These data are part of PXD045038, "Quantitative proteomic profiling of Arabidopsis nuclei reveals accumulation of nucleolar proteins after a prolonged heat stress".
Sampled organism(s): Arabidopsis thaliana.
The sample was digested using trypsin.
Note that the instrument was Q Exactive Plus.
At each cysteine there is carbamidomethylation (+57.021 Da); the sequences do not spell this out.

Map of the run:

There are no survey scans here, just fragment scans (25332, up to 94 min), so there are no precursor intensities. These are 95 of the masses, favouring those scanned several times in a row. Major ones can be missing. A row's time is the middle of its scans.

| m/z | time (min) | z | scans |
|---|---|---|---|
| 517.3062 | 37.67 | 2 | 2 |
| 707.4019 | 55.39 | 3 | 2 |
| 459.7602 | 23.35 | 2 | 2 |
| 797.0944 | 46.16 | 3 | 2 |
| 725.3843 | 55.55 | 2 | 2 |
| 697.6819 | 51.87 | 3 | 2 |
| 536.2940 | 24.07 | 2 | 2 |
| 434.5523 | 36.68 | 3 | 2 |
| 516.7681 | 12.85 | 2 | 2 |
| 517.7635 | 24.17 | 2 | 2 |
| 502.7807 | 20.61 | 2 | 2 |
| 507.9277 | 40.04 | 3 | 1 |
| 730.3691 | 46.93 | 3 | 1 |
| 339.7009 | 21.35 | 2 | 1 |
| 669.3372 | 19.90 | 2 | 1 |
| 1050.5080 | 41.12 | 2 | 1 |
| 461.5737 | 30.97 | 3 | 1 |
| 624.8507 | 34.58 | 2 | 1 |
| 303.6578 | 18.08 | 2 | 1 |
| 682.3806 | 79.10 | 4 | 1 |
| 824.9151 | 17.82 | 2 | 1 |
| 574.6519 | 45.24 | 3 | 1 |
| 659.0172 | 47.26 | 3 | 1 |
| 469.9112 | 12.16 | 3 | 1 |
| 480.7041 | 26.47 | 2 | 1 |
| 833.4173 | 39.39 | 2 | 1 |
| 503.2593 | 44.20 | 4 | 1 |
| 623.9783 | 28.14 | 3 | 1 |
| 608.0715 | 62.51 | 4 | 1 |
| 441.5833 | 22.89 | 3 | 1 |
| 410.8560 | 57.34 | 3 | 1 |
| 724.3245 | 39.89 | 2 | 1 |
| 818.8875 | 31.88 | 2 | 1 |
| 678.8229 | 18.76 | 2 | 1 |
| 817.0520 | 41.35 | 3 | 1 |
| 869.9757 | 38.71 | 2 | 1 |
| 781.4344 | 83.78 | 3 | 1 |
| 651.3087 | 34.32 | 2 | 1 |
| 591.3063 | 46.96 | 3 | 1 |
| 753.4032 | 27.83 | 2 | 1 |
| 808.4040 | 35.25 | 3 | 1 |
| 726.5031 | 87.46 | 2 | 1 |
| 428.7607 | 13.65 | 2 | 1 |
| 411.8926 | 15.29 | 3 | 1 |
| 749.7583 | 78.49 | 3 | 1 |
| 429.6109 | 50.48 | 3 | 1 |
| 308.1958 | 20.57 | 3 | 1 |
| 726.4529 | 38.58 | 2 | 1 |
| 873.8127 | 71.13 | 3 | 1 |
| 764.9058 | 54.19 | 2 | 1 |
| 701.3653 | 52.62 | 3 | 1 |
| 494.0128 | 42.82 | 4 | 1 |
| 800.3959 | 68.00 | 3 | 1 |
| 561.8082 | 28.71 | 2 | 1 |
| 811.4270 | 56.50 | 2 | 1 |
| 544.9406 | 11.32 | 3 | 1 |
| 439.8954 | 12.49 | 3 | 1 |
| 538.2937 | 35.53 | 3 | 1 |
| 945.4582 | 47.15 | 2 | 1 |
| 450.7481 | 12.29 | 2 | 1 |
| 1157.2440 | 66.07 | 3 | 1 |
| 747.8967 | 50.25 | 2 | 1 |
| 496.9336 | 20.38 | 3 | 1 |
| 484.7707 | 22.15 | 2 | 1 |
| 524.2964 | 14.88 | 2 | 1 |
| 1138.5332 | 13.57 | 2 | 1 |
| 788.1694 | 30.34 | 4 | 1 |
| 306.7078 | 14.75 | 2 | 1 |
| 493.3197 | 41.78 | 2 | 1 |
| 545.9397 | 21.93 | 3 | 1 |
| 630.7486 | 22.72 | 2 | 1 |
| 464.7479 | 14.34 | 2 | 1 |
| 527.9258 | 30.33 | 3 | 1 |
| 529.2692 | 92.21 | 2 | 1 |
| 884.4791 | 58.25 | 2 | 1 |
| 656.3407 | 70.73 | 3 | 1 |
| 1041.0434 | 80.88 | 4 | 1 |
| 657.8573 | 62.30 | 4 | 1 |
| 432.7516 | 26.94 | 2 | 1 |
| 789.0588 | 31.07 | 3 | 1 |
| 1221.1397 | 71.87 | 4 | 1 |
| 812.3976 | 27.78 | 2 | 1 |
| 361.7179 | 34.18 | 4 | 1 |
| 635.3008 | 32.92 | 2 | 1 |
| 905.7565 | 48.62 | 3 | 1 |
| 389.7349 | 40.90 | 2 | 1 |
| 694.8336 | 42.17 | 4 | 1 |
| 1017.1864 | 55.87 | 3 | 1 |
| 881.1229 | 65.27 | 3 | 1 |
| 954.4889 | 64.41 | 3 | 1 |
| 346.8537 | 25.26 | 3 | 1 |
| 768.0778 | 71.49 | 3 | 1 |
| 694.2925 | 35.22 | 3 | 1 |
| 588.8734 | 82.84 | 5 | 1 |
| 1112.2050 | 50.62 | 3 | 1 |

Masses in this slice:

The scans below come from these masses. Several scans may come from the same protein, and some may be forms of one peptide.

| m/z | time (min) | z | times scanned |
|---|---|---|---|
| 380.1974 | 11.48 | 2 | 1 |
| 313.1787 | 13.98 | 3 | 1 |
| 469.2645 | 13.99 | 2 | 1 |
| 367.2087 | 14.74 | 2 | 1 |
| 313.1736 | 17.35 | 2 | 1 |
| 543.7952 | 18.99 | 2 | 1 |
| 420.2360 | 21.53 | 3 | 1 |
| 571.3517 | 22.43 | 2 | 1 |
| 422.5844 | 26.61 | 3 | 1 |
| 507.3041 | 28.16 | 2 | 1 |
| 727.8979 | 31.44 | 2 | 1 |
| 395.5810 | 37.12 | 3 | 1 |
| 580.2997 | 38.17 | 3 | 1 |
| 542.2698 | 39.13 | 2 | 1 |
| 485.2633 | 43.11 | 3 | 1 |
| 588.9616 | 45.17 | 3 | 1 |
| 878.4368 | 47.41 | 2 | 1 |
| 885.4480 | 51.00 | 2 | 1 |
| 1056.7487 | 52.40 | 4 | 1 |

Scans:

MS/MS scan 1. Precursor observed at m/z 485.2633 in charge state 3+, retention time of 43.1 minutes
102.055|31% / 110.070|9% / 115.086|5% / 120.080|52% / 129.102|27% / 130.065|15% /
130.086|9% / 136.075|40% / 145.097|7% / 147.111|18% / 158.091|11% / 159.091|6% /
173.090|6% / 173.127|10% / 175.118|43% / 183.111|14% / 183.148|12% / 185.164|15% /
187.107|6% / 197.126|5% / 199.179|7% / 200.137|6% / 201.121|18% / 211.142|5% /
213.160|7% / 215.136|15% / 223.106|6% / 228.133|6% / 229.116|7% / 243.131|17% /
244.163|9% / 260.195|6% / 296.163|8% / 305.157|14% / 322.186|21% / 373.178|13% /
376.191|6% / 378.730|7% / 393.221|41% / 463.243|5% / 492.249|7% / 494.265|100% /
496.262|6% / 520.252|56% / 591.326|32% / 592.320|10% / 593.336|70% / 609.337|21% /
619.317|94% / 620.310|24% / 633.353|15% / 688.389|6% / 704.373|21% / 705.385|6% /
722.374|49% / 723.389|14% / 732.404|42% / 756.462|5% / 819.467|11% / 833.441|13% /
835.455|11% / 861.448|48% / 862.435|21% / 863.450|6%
Best candidate: TRDFVLEVTAFR 0.99
Fragment ions:
- immonium E, 102.055
- immonium F, 120.080
- TA-CO internal, 145.097
- y1-NH3, 158.091
- TA internal, 173.090
- VT-CO internal, 173.127
- y1, 175.118
- VT-H2O internal, 183.111
- VL-CO internal, 185.164
- VT internal, 201.121
- VL internal, 213.160
- LE-CO internal, 215.136
- EV internal, 229.116
- LE internal, 243.131
- y2-NH3, 305.157
- y2, 322.186
- b3, 373.178
- y3-NH3, 376.191
- y3, 393.221
- y4, 494.265
- b4, 520.252
- a5, 591.326
- y5, 593.336
- b5, 619.317
- y6-H2O, 704.373
- y6, 722.374
- b6, 732.404
- a7, 833.441
- y7, 835.455
- b7, 861.448

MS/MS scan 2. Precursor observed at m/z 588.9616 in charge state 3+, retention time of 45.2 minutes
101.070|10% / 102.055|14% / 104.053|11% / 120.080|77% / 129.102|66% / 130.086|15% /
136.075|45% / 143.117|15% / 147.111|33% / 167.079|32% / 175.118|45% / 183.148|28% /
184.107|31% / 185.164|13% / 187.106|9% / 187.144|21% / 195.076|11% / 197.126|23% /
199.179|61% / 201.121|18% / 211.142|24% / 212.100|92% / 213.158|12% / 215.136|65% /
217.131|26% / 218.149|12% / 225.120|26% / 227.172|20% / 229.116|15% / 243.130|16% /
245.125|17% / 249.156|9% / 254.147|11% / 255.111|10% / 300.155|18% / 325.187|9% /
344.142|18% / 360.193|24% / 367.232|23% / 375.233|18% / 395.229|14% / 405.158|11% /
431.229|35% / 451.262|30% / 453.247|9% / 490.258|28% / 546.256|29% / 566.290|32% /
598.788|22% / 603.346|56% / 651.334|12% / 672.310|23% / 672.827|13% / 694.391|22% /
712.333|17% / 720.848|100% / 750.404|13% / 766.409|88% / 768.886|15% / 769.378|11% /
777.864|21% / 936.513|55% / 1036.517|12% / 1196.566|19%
Best candidate: LPNPFCDNLKDLYR 0.99
Fragment ions:
- immonium F, 120.080
- immonium Y, 136.075
- y1, 175.118
- a2, 183.148
- b2, 211.142
- b3, 325.187
- y6-H2O^2, 395.229
- PFC internal, 405.158
- y3, 451.262
- y4, 566.290
- y9^2, 598.788
- y5, 694.391
- y11-NH3^2, 712.333
- y11^2, 720.848
- y12^2, 777.864
- y9, 1196.566

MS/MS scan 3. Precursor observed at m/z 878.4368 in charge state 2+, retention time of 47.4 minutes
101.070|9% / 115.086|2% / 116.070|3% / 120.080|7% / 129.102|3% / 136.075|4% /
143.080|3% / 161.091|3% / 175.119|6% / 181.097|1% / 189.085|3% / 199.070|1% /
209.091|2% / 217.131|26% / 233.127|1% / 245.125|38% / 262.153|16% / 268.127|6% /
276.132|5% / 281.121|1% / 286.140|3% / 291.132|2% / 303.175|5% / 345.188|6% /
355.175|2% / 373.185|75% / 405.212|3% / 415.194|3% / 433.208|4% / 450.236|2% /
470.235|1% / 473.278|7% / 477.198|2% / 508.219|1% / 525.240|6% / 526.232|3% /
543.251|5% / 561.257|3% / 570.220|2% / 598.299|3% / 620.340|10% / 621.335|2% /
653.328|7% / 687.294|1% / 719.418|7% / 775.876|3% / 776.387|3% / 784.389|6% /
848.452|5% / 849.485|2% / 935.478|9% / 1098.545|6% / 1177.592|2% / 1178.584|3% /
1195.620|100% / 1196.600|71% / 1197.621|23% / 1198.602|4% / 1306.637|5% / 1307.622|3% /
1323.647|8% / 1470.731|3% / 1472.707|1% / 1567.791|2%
Best candidate: STPFQPYSEVFGIQR 0.50; STPFQPYSEVFGLQR 0.50
Fragment ions under the best match:
- immonium Q, 101.070
- immonium F, 120.080
- immonium Y, 136.075
- a2, 161.091
- y1, 175.119
- b2, 189.085
- PF-CO internal, 217.131
- PF internal, 245.125
- b3-H2O, 268.127
- FQ internal, 276.132
- b3, 286.140
- y2, 303.175
- PFQ internal, 373.185
- a4, 405.212
- b4-H2O, 415.194
- b4, 433.208
- PFQP internal, 470.235
- y4, 473.278
- b5-H2O, 543.251
- b5, 561.257
- y10^2, 598.299
- y5, 620.340
- y11-H2O^2, 653.328
- y6, 719.418
- y13-NH3^2, 775.876
- y13^2, 784.389
- y7, 848.452
- y8, 935.478
- y9, 1098.545
- y10-H2O, 1177.592
- y10-NH3, 1178.584
- y10, 1195.620
- y11-NH3, 1306.637
- y11, 1323.647
- y12, 1470.731
- y13, 1567.791

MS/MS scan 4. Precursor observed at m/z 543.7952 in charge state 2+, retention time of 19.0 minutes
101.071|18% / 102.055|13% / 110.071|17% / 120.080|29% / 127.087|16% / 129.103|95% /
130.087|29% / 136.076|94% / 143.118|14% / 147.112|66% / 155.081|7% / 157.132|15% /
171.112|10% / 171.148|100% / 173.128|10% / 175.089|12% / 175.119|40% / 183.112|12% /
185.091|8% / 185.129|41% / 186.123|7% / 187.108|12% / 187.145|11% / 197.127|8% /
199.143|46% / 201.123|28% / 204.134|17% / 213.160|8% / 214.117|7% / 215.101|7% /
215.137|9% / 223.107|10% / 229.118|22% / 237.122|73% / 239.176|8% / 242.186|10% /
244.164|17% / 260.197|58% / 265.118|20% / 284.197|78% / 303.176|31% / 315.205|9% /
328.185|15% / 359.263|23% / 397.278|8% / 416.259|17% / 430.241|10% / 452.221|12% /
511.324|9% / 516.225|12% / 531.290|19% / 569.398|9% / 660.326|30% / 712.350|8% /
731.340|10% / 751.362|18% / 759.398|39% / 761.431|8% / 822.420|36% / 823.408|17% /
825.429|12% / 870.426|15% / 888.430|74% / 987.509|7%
Best candidate: VVEVEDIQR 0.99
Fragment ions:
- immonium Q, 101.071
- immonium E, 102.055
- a2, 171.148
- y1, 175.119
- b2, 199.143
- y2, 303.176
- b3, 328.185
- y3, 416.259
- y4, 531.290
- y5, 660.326
- y6, 759.398
- y7-H2O, 870.426
- y7, 888.430
- y8, 987.509

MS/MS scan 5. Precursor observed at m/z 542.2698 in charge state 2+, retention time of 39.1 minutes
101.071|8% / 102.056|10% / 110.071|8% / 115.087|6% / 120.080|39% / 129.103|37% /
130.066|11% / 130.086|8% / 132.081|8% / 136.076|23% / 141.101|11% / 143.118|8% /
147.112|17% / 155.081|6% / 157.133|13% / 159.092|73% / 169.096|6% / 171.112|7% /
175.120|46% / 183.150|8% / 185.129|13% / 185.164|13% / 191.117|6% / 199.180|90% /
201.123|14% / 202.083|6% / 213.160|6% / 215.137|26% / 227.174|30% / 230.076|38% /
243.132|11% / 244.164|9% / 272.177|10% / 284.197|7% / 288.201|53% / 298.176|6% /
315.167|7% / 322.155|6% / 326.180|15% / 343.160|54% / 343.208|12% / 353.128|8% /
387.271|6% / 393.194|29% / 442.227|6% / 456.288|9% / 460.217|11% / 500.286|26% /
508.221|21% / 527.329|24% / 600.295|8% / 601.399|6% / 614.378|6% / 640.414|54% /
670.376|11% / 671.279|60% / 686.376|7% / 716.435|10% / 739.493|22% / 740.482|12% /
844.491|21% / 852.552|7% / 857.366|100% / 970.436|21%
Best candidate: ILWYDMSR 0.99
Fragment ions:
- immonium Y, 136.076
- immonium W, 159.092
- y1, 175.120
- a2, 199.180
- b2, 227.174
- y3, 393.194
- y4, 508.221
- y5, 671.279
- y6, 857.366
- y7, 970.436
Probable co-eluting peptide: NDLVLALPAR (2+, m/z 541.32): b2 230.076, b3 343.160, y3 343.208, y5 527.329, y6 640.414

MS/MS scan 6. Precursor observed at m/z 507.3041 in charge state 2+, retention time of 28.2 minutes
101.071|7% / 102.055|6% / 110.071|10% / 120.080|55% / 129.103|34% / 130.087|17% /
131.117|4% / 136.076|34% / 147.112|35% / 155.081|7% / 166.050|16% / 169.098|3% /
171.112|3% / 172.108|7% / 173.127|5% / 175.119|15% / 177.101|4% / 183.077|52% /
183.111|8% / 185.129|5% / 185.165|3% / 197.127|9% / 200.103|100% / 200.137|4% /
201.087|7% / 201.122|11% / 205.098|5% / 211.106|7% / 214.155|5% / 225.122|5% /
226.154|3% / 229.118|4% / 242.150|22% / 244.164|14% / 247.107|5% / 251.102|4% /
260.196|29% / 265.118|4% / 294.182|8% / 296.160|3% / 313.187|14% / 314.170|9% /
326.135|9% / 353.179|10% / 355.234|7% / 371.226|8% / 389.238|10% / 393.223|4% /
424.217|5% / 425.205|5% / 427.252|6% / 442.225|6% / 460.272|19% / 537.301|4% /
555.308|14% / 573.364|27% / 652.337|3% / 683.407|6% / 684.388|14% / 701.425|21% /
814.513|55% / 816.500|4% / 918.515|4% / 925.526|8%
Best candidate: AQLQLAEIK 0.99
Fragment ions:
- immonium Q, 101.071
- immonium E, 102.055
- y1-H2O, 129.103
- y1-NH3, 130.087
- y1, 147.112
- a2, 172.108
- b2-NH3, 183.077
- LA internal, 185.129
- b2, 200.103
- AE internal, 201.087
- QL-CO internal, 214.155
- QL internal, 242.150
- y2, 260.196
- b3-NH3, 296.160
- b3, 313.187
- LAE internal, 314.170
- LQL internal, 355.234
- y3-H2O, 371.226
- y3, 389.238
- b4-NH3, 424.217
- LAEI internal, 427.252
- y4, 460.272
- b5-NH3, 537.301
- y5, 573.364
- y6-H2O, 683.407
- y6-NH3, 684.388
- y6, 701.425
- y7, 814.513
- y8-NH3, 925.526

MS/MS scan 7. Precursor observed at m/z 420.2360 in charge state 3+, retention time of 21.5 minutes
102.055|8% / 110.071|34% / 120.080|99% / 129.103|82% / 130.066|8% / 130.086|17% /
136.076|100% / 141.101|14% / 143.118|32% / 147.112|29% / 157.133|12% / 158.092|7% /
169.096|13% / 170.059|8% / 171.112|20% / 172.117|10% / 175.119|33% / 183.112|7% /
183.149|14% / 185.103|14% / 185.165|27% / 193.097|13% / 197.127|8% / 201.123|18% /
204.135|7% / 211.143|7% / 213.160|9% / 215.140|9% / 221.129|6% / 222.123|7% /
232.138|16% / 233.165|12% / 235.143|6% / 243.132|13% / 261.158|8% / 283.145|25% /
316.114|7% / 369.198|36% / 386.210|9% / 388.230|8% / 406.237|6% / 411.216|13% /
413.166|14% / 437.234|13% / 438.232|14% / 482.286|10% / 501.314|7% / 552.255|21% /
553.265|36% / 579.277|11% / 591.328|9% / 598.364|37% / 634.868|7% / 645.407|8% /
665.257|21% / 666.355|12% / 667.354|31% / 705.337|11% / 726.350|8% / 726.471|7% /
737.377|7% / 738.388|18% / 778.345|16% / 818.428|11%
Best candidate: VLEVLEDKEGK 0.90
Fragment ions:
- immonium E, 102.055
- y1-H2O, 129.103
- y1-NH3, 130.086
- y1, 147.112
- a2, 185.165
- y2, 204.135
- b2, 213.160
- y6, 705.337
- y7, 818.428

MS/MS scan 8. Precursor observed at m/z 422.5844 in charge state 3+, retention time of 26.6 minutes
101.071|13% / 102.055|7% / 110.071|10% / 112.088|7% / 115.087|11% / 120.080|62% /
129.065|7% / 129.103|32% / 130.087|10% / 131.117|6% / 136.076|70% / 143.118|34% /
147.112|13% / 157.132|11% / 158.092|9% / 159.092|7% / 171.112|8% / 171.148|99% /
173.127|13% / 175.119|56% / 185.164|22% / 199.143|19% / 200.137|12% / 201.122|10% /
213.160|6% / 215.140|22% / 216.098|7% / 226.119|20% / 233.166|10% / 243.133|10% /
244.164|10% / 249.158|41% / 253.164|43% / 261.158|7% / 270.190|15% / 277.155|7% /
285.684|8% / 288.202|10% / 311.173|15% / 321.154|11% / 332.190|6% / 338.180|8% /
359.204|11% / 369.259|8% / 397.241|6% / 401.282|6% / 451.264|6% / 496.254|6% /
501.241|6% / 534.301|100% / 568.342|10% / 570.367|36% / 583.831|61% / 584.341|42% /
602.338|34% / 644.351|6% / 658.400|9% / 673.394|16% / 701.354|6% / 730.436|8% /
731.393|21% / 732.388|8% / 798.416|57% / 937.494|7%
Best candidate: VVLRPSYLYR 0.99
Fragment ions:
- immonium R-NH3, 112.088
- immonium Y, 136.076
- y1-NH3, 158.092
- a2, 171.148
- y1, 175.119
- b2, 199.143
- y2-NH3, 321.154
- y2, 338.180
- VLR internal, 369.259
- y3, 451.264
- y8^2, 534.301
- y9^2, 583.831
- y5, 701.354
- y6, 798.416
- y7-NH3, 937.494

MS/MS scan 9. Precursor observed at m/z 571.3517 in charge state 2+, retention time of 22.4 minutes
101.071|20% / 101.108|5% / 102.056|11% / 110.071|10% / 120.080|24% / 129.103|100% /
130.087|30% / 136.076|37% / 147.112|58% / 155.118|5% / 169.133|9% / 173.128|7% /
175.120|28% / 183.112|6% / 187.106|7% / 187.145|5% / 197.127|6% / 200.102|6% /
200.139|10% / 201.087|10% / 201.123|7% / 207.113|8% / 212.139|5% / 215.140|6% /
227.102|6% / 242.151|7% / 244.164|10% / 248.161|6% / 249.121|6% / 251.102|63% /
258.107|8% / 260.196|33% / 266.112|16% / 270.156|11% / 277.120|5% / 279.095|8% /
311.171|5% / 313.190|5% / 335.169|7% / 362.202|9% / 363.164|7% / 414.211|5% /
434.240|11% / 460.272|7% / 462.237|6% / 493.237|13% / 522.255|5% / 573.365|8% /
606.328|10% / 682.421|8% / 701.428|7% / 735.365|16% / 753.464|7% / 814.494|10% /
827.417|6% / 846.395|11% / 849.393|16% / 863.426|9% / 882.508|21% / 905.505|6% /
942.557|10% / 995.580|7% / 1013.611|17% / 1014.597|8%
Against scan 6, this peptide measures about 128.10 Da heavier. Shared peaks include that scan's y1, y2, y4, y5 and y6.
Best candidate: KAQLQLAEIK 0.99
Fragment ions:
- immonium Q, 101.071
- a1, 101.108
- immonium E, 102.056
- y1-H2O, 129.103
- y1-NH3, 130.087
- y1, 147.112
- b2-NH3, 183.112
- b2, 200.139
- y2, 260.196
- b3-NH3, 311.171
- y4, 460.272
- y5, 573.365
- b6, 682.421
- y6, 701.428
- b7, 753.464
- y7, 814.494
- b8, 882.508
- y8, 942.557
- b9, 995.580
- y9, 1013.611

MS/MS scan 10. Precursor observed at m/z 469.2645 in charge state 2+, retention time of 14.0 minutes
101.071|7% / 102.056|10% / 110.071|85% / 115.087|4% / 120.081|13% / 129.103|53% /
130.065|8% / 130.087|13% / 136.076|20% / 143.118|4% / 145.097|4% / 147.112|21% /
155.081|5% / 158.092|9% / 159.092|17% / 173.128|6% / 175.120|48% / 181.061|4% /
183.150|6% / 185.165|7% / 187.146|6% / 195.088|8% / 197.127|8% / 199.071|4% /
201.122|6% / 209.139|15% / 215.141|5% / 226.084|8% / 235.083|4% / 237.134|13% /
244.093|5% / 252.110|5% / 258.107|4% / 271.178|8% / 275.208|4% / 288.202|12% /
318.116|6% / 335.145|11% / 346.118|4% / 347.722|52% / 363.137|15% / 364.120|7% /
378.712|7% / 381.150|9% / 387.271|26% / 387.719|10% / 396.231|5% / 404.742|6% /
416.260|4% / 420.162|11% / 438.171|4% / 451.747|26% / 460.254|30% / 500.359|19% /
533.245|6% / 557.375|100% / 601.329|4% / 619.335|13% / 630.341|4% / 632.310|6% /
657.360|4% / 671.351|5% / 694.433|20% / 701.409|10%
Best candidate: ENHGIVIR 0.45; ENHGIVLR 0.45
Fragment ions under the best match:
- a1, 102.056
- immonium H, 110.071
- y1-NH3, 158.092
- y1, 175.120
- HG internal, 195.088
- b2-H2O, 226.084
- b2, 244.093
- NH internal, 252.110
- y2-NH3, 271.178
- y2, 288.202
- y6^2, 347.722
- b3-H2O, 363.137
- b3-NH3, 364.120
- b3, 381.150
- y3, 387.271
- y7-NH3^2, 396.231
- y7^2, 404.742
- b4-H2O, 420.162
- b4, 438.171
- p-H2O^2, 460.254
- y4, 500.359
- b5-H2O, 533.245
- y5, 557.375
- b6-H2O, 632.310
- y6, 694.433

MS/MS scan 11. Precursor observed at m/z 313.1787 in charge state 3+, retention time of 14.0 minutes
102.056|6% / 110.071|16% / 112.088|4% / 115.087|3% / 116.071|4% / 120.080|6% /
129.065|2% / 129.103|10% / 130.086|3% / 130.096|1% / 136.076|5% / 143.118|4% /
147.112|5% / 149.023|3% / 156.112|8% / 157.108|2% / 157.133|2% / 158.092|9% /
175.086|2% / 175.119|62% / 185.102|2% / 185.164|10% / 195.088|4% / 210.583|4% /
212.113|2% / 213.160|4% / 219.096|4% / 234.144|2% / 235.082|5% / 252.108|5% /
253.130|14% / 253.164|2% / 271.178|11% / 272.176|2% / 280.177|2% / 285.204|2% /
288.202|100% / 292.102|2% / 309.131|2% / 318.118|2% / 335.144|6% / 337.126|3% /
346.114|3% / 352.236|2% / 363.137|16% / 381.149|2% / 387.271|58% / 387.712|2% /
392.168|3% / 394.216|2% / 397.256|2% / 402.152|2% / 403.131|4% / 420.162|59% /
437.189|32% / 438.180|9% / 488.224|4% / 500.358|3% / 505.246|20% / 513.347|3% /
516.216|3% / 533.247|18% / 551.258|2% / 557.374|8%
Best candidate: ENHGIVIR 0.45; ENHGIVLR 0.45
Fragment ions under the best match:
- a1, 102.056
- immonium H, 110.071
- immonium R-NH3, 112.088
- y1-H2O, 157.108
- y1-NH3, 158.092
- y1, 175.119
- IV-CO internal, 185.164
- HG internal, 195.088
- b4-H2O^2, 210.583
- IV internal, 213.160
- NH internal, 252.108
- y2-NH3, 271.178
- y2, 288.202
- NHG internal, 309.131
- b3-H2O, 363.137
- b3, 381.149
- y3, 387.271
- b4-H2O, 420.162
- b4, 438.180
- y4, 500.358
- b5-H2O, 533.247
- b5, 551.258
- y5, 557.374

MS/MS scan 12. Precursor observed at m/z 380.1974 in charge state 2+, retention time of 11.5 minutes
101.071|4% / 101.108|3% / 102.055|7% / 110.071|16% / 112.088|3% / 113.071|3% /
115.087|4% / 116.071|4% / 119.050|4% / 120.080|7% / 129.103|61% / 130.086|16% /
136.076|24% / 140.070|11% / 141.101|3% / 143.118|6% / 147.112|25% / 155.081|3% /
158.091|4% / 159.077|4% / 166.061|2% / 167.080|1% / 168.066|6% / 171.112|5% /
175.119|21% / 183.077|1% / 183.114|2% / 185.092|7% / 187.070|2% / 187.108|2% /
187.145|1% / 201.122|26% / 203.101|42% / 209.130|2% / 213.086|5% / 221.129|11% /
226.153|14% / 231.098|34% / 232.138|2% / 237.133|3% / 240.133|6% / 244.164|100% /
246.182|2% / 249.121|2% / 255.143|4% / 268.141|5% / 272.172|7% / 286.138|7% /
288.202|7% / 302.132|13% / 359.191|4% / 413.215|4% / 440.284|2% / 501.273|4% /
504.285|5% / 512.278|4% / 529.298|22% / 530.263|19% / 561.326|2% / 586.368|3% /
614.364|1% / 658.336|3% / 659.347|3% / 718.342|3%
Best candidate: TEAVDPK 0.99
Fragment ions:
- immonium K, 101.108
- immonium E, 102.055
- y1-H2O, 129.103
- y1-NH3, 130.086
- AV-CO internal, 143.118
- y1, 147.112
- AV internal, 171.112
- a2, 203.101
- b2-H2O, 213.086
- y2-H2O, 226.153
- b2, 231.098
- y2, 244.164
- AVD internal, 286.138
- b3, 302.132
- y3, 359.191
- y5, 529.298
- y6, 658.336

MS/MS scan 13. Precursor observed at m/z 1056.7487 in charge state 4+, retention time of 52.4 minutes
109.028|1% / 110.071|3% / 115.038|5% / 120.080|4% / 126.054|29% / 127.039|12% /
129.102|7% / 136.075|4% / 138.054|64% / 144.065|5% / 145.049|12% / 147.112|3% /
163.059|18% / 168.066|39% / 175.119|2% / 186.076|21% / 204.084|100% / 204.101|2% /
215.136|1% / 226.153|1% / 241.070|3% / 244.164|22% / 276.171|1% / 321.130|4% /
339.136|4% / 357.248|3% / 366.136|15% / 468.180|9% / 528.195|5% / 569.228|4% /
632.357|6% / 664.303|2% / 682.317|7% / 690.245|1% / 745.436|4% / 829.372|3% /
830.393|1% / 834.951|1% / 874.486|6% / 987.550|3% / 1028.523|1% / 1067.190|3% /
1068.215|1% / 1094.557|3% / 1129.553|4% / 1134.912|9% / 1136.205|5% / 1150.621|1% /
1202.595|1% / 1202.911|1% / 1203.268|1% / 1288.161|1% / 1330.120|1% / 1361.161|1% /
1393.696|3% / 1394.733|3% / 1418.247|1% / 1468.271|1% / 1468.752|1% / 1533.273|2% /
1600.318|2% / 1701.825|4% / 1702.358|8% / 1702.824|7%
Best candidate: unknown

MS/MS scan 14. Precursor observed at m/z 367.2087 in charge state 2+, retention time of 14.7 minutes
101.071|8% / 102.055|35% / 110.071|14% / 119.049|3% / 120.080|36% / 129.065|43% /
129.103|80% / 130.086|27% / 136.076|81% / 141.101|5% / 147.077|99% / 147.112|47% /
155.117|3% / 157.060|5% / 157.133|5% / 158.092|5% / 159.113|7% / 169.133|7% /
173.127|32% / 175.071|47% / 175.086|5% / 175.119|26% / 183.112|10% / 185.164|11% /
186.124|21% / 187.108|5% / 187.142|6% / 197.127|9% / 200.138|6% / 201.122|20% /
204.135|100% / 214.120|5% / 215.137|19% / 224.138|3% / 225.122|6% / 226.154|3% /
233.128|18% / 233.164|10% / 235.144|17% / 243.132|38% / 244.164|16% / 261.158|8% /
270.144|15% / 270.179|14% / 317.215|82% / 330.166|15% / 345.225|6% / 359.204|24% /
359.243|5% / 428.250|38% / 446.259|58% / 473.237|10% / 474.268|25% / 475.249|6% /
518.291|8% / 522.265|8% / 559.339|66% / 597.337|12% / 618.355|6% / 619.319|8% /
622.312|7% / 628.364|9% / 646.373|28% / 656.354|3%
Best candidate: SSLEIGK 0.99
Fragment ions:
- immonium E, 102.055
- y1-H2O, 129.103
- y1-NH3, 130.086
- a2, 147.077
- y1, 147.112
- b2-H2O, 157.060
- SL-CO internal, 173.127
- b2, 175.071
- SL-H2O internal, 183.112
- y2-H2O, 186.124
- y2-NH3, 187.108
- SL internal, 201.122
- y2, 204.135
- LE-CO internal, 215.137
- LE-H2O internal, 225.122
- LE internal, 243.132
- b3-H2O, 270.144
- y3, 317.215
- SLE internal, 330.166
- y4-H2O, 428.250
- y4, 446.259
- y5, 559.339
- y6-H2O, 628.364
- y6, 646.373

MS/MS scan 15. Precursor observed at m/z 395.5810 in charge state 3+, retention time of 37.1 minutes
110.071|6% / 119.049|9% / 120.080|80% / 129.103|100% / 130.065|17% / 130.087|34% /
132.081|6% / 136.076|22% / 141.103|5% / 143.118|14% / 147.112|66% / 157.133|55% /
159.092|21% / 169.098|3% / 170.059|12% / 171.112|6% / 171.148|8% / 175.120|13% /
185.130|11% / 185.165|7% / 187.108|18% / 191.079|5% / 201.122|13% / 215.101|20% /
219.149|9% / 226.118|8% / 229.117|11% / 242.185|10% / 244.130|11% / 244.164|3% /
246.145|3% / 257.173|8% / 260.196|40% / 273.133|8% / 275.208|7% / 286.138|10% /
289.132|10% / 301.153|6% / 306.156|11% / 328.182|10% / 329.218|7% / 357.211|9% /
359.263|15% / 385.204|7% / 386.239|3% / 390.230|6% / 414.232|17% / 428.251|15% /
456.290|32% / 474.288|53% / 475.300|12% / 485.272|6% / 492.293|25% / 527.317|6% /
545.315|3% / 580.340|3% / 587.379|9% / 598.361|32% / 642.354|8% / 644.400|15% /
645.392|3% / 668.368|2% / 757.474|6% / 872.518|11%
Best candidate: ALKDLGLDVIK 0.99
Fragment ions:
- y1-H2O, 129.103
- y1-NH3, 130.087
- LG-CO internal, 143.118
- y1, 147.112
- a2, 157.133
- LG internal, 171.112
- b2, 185.130
- DV-CO internal, 187.108
- DL-CO internal, 201.122
- DV internal, 215.101
- DL internal, 229.117
- y2-H2O, 242.185
- KD internal, 244.130
- y2, 260.196
- DLG internal, 286.138
- LKD internal, 357.211
- y3, 359.263
- KDLG internal, 414.232
- b4, 428.251
- y4-H2O, 456.290
- y4, 474.288
- y9-NH3^2, 492.293
- b6-H2O, 580.340
- y5, 587.379
- b6, 598.361
- y6, 644.400
- y7, 757.474
- y8, 872.518

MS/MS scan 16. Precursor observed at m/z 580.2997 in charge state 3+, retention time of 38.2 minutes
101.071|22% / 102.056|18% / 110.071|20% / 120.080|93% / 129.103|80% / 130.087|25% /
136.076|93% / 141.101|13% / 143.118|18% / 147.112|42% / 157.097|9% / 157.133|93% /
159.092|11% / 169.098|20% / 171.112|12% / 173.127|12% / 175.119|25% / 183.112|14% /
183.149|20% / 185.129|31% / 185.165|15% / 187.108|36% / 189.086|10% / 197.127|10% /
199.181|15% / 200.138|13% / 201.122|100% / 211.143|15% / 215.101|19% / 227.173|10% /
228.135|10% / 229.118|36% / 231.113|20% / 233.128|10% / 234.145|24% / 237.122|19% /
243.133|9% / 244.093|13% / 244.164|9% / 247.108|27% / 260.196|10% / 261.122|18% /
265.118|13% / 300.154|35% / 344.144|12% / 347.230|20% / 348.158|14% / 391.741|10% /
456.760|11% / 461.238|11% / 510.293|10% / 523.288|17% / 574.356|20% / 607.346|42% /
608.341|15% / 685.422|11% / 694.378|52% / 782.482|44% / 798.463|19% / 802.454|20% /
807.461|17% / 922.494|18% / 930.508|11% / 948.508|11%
Best candidate: AIDVESTTDISPYLSK 0.99
Fragment ions:
- immonium E, 102.056
- y1-H2O, 129.103
- y1-NH3, 130.087
- immonium Y, 136.076
- y1, 147.112
- a2, 157.133
- b2, 185.129
- y2, 234.145
- b3, 300.154
- DVE internal, 344.144
- y3, 347.230
- SPY internal, 348.158
- ISPY internal, 461.238
- y4, 510.293
- y5, 607.346
- y6, 694.378
- y7, 807.461
- y8, 922.494

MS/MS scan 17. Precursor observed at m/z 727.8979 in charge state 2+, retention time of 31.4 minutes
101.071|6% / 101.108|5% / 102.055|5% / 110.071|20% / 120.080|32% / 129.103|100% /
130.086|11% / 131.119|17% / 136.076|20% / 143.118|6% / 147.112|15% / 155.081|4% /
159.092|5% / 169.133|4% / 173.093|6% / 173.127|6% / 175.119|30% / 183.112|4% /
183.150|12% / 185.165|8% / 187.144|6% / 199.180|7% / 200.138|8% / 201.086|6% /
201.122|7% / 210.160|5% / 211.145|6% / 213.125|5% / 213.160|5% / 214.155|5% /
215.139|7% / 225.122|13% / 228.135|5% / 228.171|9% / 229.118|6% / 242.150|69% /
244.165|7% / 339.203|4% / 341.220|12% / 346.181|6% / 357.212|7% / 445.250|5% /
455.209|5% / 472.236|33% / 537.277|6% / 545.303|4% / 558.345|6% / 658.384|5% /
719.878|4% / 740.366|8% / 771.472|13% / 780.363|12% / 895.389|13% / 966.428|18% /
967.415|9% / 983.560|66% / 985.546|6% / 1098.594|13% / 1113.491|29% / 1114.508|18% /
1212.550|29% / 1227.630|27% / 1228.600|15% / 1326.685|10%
Best candidate: KVEDPDLLEQIR 0.99
Fragment ions:
- immonium Q, 101.071
- a1, 101.108
- immonium E, 102.055
- y1, 175.119
- b2-H2O, 210.160
- b2-NH3, 211.145
- b2, 228.171
- b3-H2O, 339.203
- b3, 357.212
- b4-NH3, 455.209
- b4, 472.236
- y4, 545.303
- y5, 658.384
- y6, 771.472
- b7-NH3, 780.363
- y8, 983.560
- y9, 1098.594
- y10, 1227.630
- y11, 1326.685

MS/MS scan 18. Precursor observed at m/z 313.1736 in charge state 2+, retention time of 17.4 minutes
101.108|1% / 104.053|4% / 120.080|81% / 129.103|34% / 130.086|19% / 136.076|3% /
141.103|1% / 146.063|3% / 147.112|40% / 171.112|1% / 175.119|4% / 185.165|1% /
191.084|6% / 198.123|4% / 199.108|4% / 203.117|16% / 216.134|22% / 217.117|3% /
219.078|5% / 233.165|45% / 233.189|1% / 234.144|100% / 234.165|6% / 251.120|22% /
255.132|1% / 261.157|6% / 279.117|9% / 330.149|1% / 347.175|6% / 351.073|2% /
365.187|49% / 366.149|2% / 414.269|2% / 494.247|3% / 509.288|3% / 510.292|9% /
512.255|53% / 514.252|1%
Best candidate: unknown

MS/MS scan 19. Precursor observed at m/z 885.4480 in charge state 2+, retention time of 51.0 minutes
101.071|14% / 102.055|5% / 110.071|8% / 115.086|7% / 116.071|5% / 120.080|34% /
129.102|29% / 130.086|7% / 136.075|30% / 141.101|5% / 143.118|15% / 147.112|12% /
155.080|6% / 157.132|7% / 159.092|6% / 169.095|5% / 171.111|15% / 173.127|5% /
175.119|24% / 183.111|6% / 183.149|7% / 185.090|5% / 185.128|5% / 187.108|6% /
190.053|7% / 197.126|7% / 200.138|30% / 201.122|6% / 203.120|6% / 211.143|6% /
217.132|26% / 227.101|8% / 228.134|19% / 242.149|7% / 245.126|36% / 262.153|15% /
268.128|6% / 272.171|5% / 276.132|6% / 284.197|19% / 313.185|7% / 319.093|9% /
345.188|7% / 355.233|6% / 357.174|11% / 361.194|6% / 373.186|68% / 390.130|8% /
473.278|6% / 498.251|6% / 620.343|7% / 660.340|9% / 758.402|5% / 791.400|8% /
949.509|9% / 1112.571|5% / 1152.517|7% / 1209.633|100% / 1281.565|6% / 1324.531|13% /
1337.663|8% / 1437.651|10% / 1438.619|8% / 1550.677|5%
Best candidate: STPFQPYSE[Methyl]VFGLQR 0.65; STPFQPYSE[Methyl]VFGIQR 0.20
Fragment ions under the best match:
- immonium Q, 101.071
- immonium F, 120.080
- immonium Y, 136.075
- y1, 175.119
- b3-H2O, 268.128
- PFQ internal, 373.186
- y4, 473.278
- y5, 620.343
- y11-H2O^2, 660.340
- y13^2, 791.400
- y8, 949.509
- y9, 1112.571
- y10, 1209.633
- y11, 1337.663

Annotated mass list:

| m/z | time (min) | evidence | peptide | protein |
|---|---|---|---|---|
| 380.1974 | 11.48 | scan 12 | TEAVDPK | LHCB4.2 |
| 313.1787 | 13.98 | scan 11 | ENHGIVIR (I or L uncertain) | RICE1 (or a close relative) |
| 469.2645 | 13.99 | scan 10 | ENHGIVIR (I or L uncertain) | RICE1 (or a close relative) |
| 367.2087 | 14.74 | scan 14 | SSLEIGK | RICE1 |
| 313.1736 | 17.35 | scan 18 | unknown | - |
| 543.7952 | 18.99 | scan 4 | VVEVEDIQR | RuvB-like helicase (A0A7G2FL66) |
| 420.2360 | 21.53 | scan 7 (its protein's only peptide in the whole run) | VLEVLEDKEGK | SSL10 (rests on one peptide) |
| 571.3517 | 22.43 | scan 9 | KAQLQLAEIK | LHCB4.2 |
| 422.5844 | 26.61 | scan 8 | VVLRPSYLYR | REM19 (or a close relative) |
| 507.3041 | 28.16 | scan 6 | AQLQLAEIK | LHCB4.2 (or a close relative) |
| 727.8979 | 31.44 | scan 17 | KVEDPDLLEQIR | ACR12 |
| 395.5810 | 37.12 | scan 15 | ALKDLGLDVIK | ACR12 |
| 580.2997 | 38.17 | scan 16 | AIDVESTTDISPYLSK | RICE1 |
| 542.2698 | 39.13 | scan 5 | ILWYDMSR | RICE1 |
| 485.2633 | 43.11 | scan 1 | TRDFVLEVTAFR | REM19 |
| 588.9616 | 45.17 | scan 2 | LPNPFCDNLKDLYR | RICE1 |
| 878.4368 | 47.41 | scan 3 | STPFQPYSEVFGIQR (I or L uncertain) | LHCB4.2 (or a close relative) |
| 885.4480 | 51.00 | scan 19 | STPFQPYSE[Methyl]VFGLQR (I or L uncertain) | LHCB4.2 (or a close relative) |
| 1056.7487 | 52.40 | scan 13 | unknown | - |

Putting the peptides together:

- Scans 1 and 8: 2 peptides of B3 domain-containing protein REM19 (REM19, Q9XIB5). These scans cover residues 131-140 and 210-221 of its 226 residues. 1 of the peptides could also come from a close relative.
- Scans 2, 5, 10, 11, 14 and 16: 5 peptides of Protein RISC-INTERACTING CLEARING 3'-5' EXORIBONUCLEASE 1 (RICE1, Q9SF21). These scans cover residues 21-36, 84-97, 120-134 and 157-164 of its 200 residues. 1 of the peptides could also come from a close relative.
- Scans 3, 6, 9, 12 and 19: 5 peptides of Chlorophyll a-b binding protein CP29.2, chloroplastic (LHCB4.2, Q9XF88). These scans cover residues 111-132 and 232-241 of its 287 residues. 3 of the peptides could also come from a close relative.
- Scans 15 and 17: 2 peptides of ACT domain-containing protein ACR12 (ACR12, Q9LZ23). These scans cover residues 127-137 and 161-172 of its 301 residues.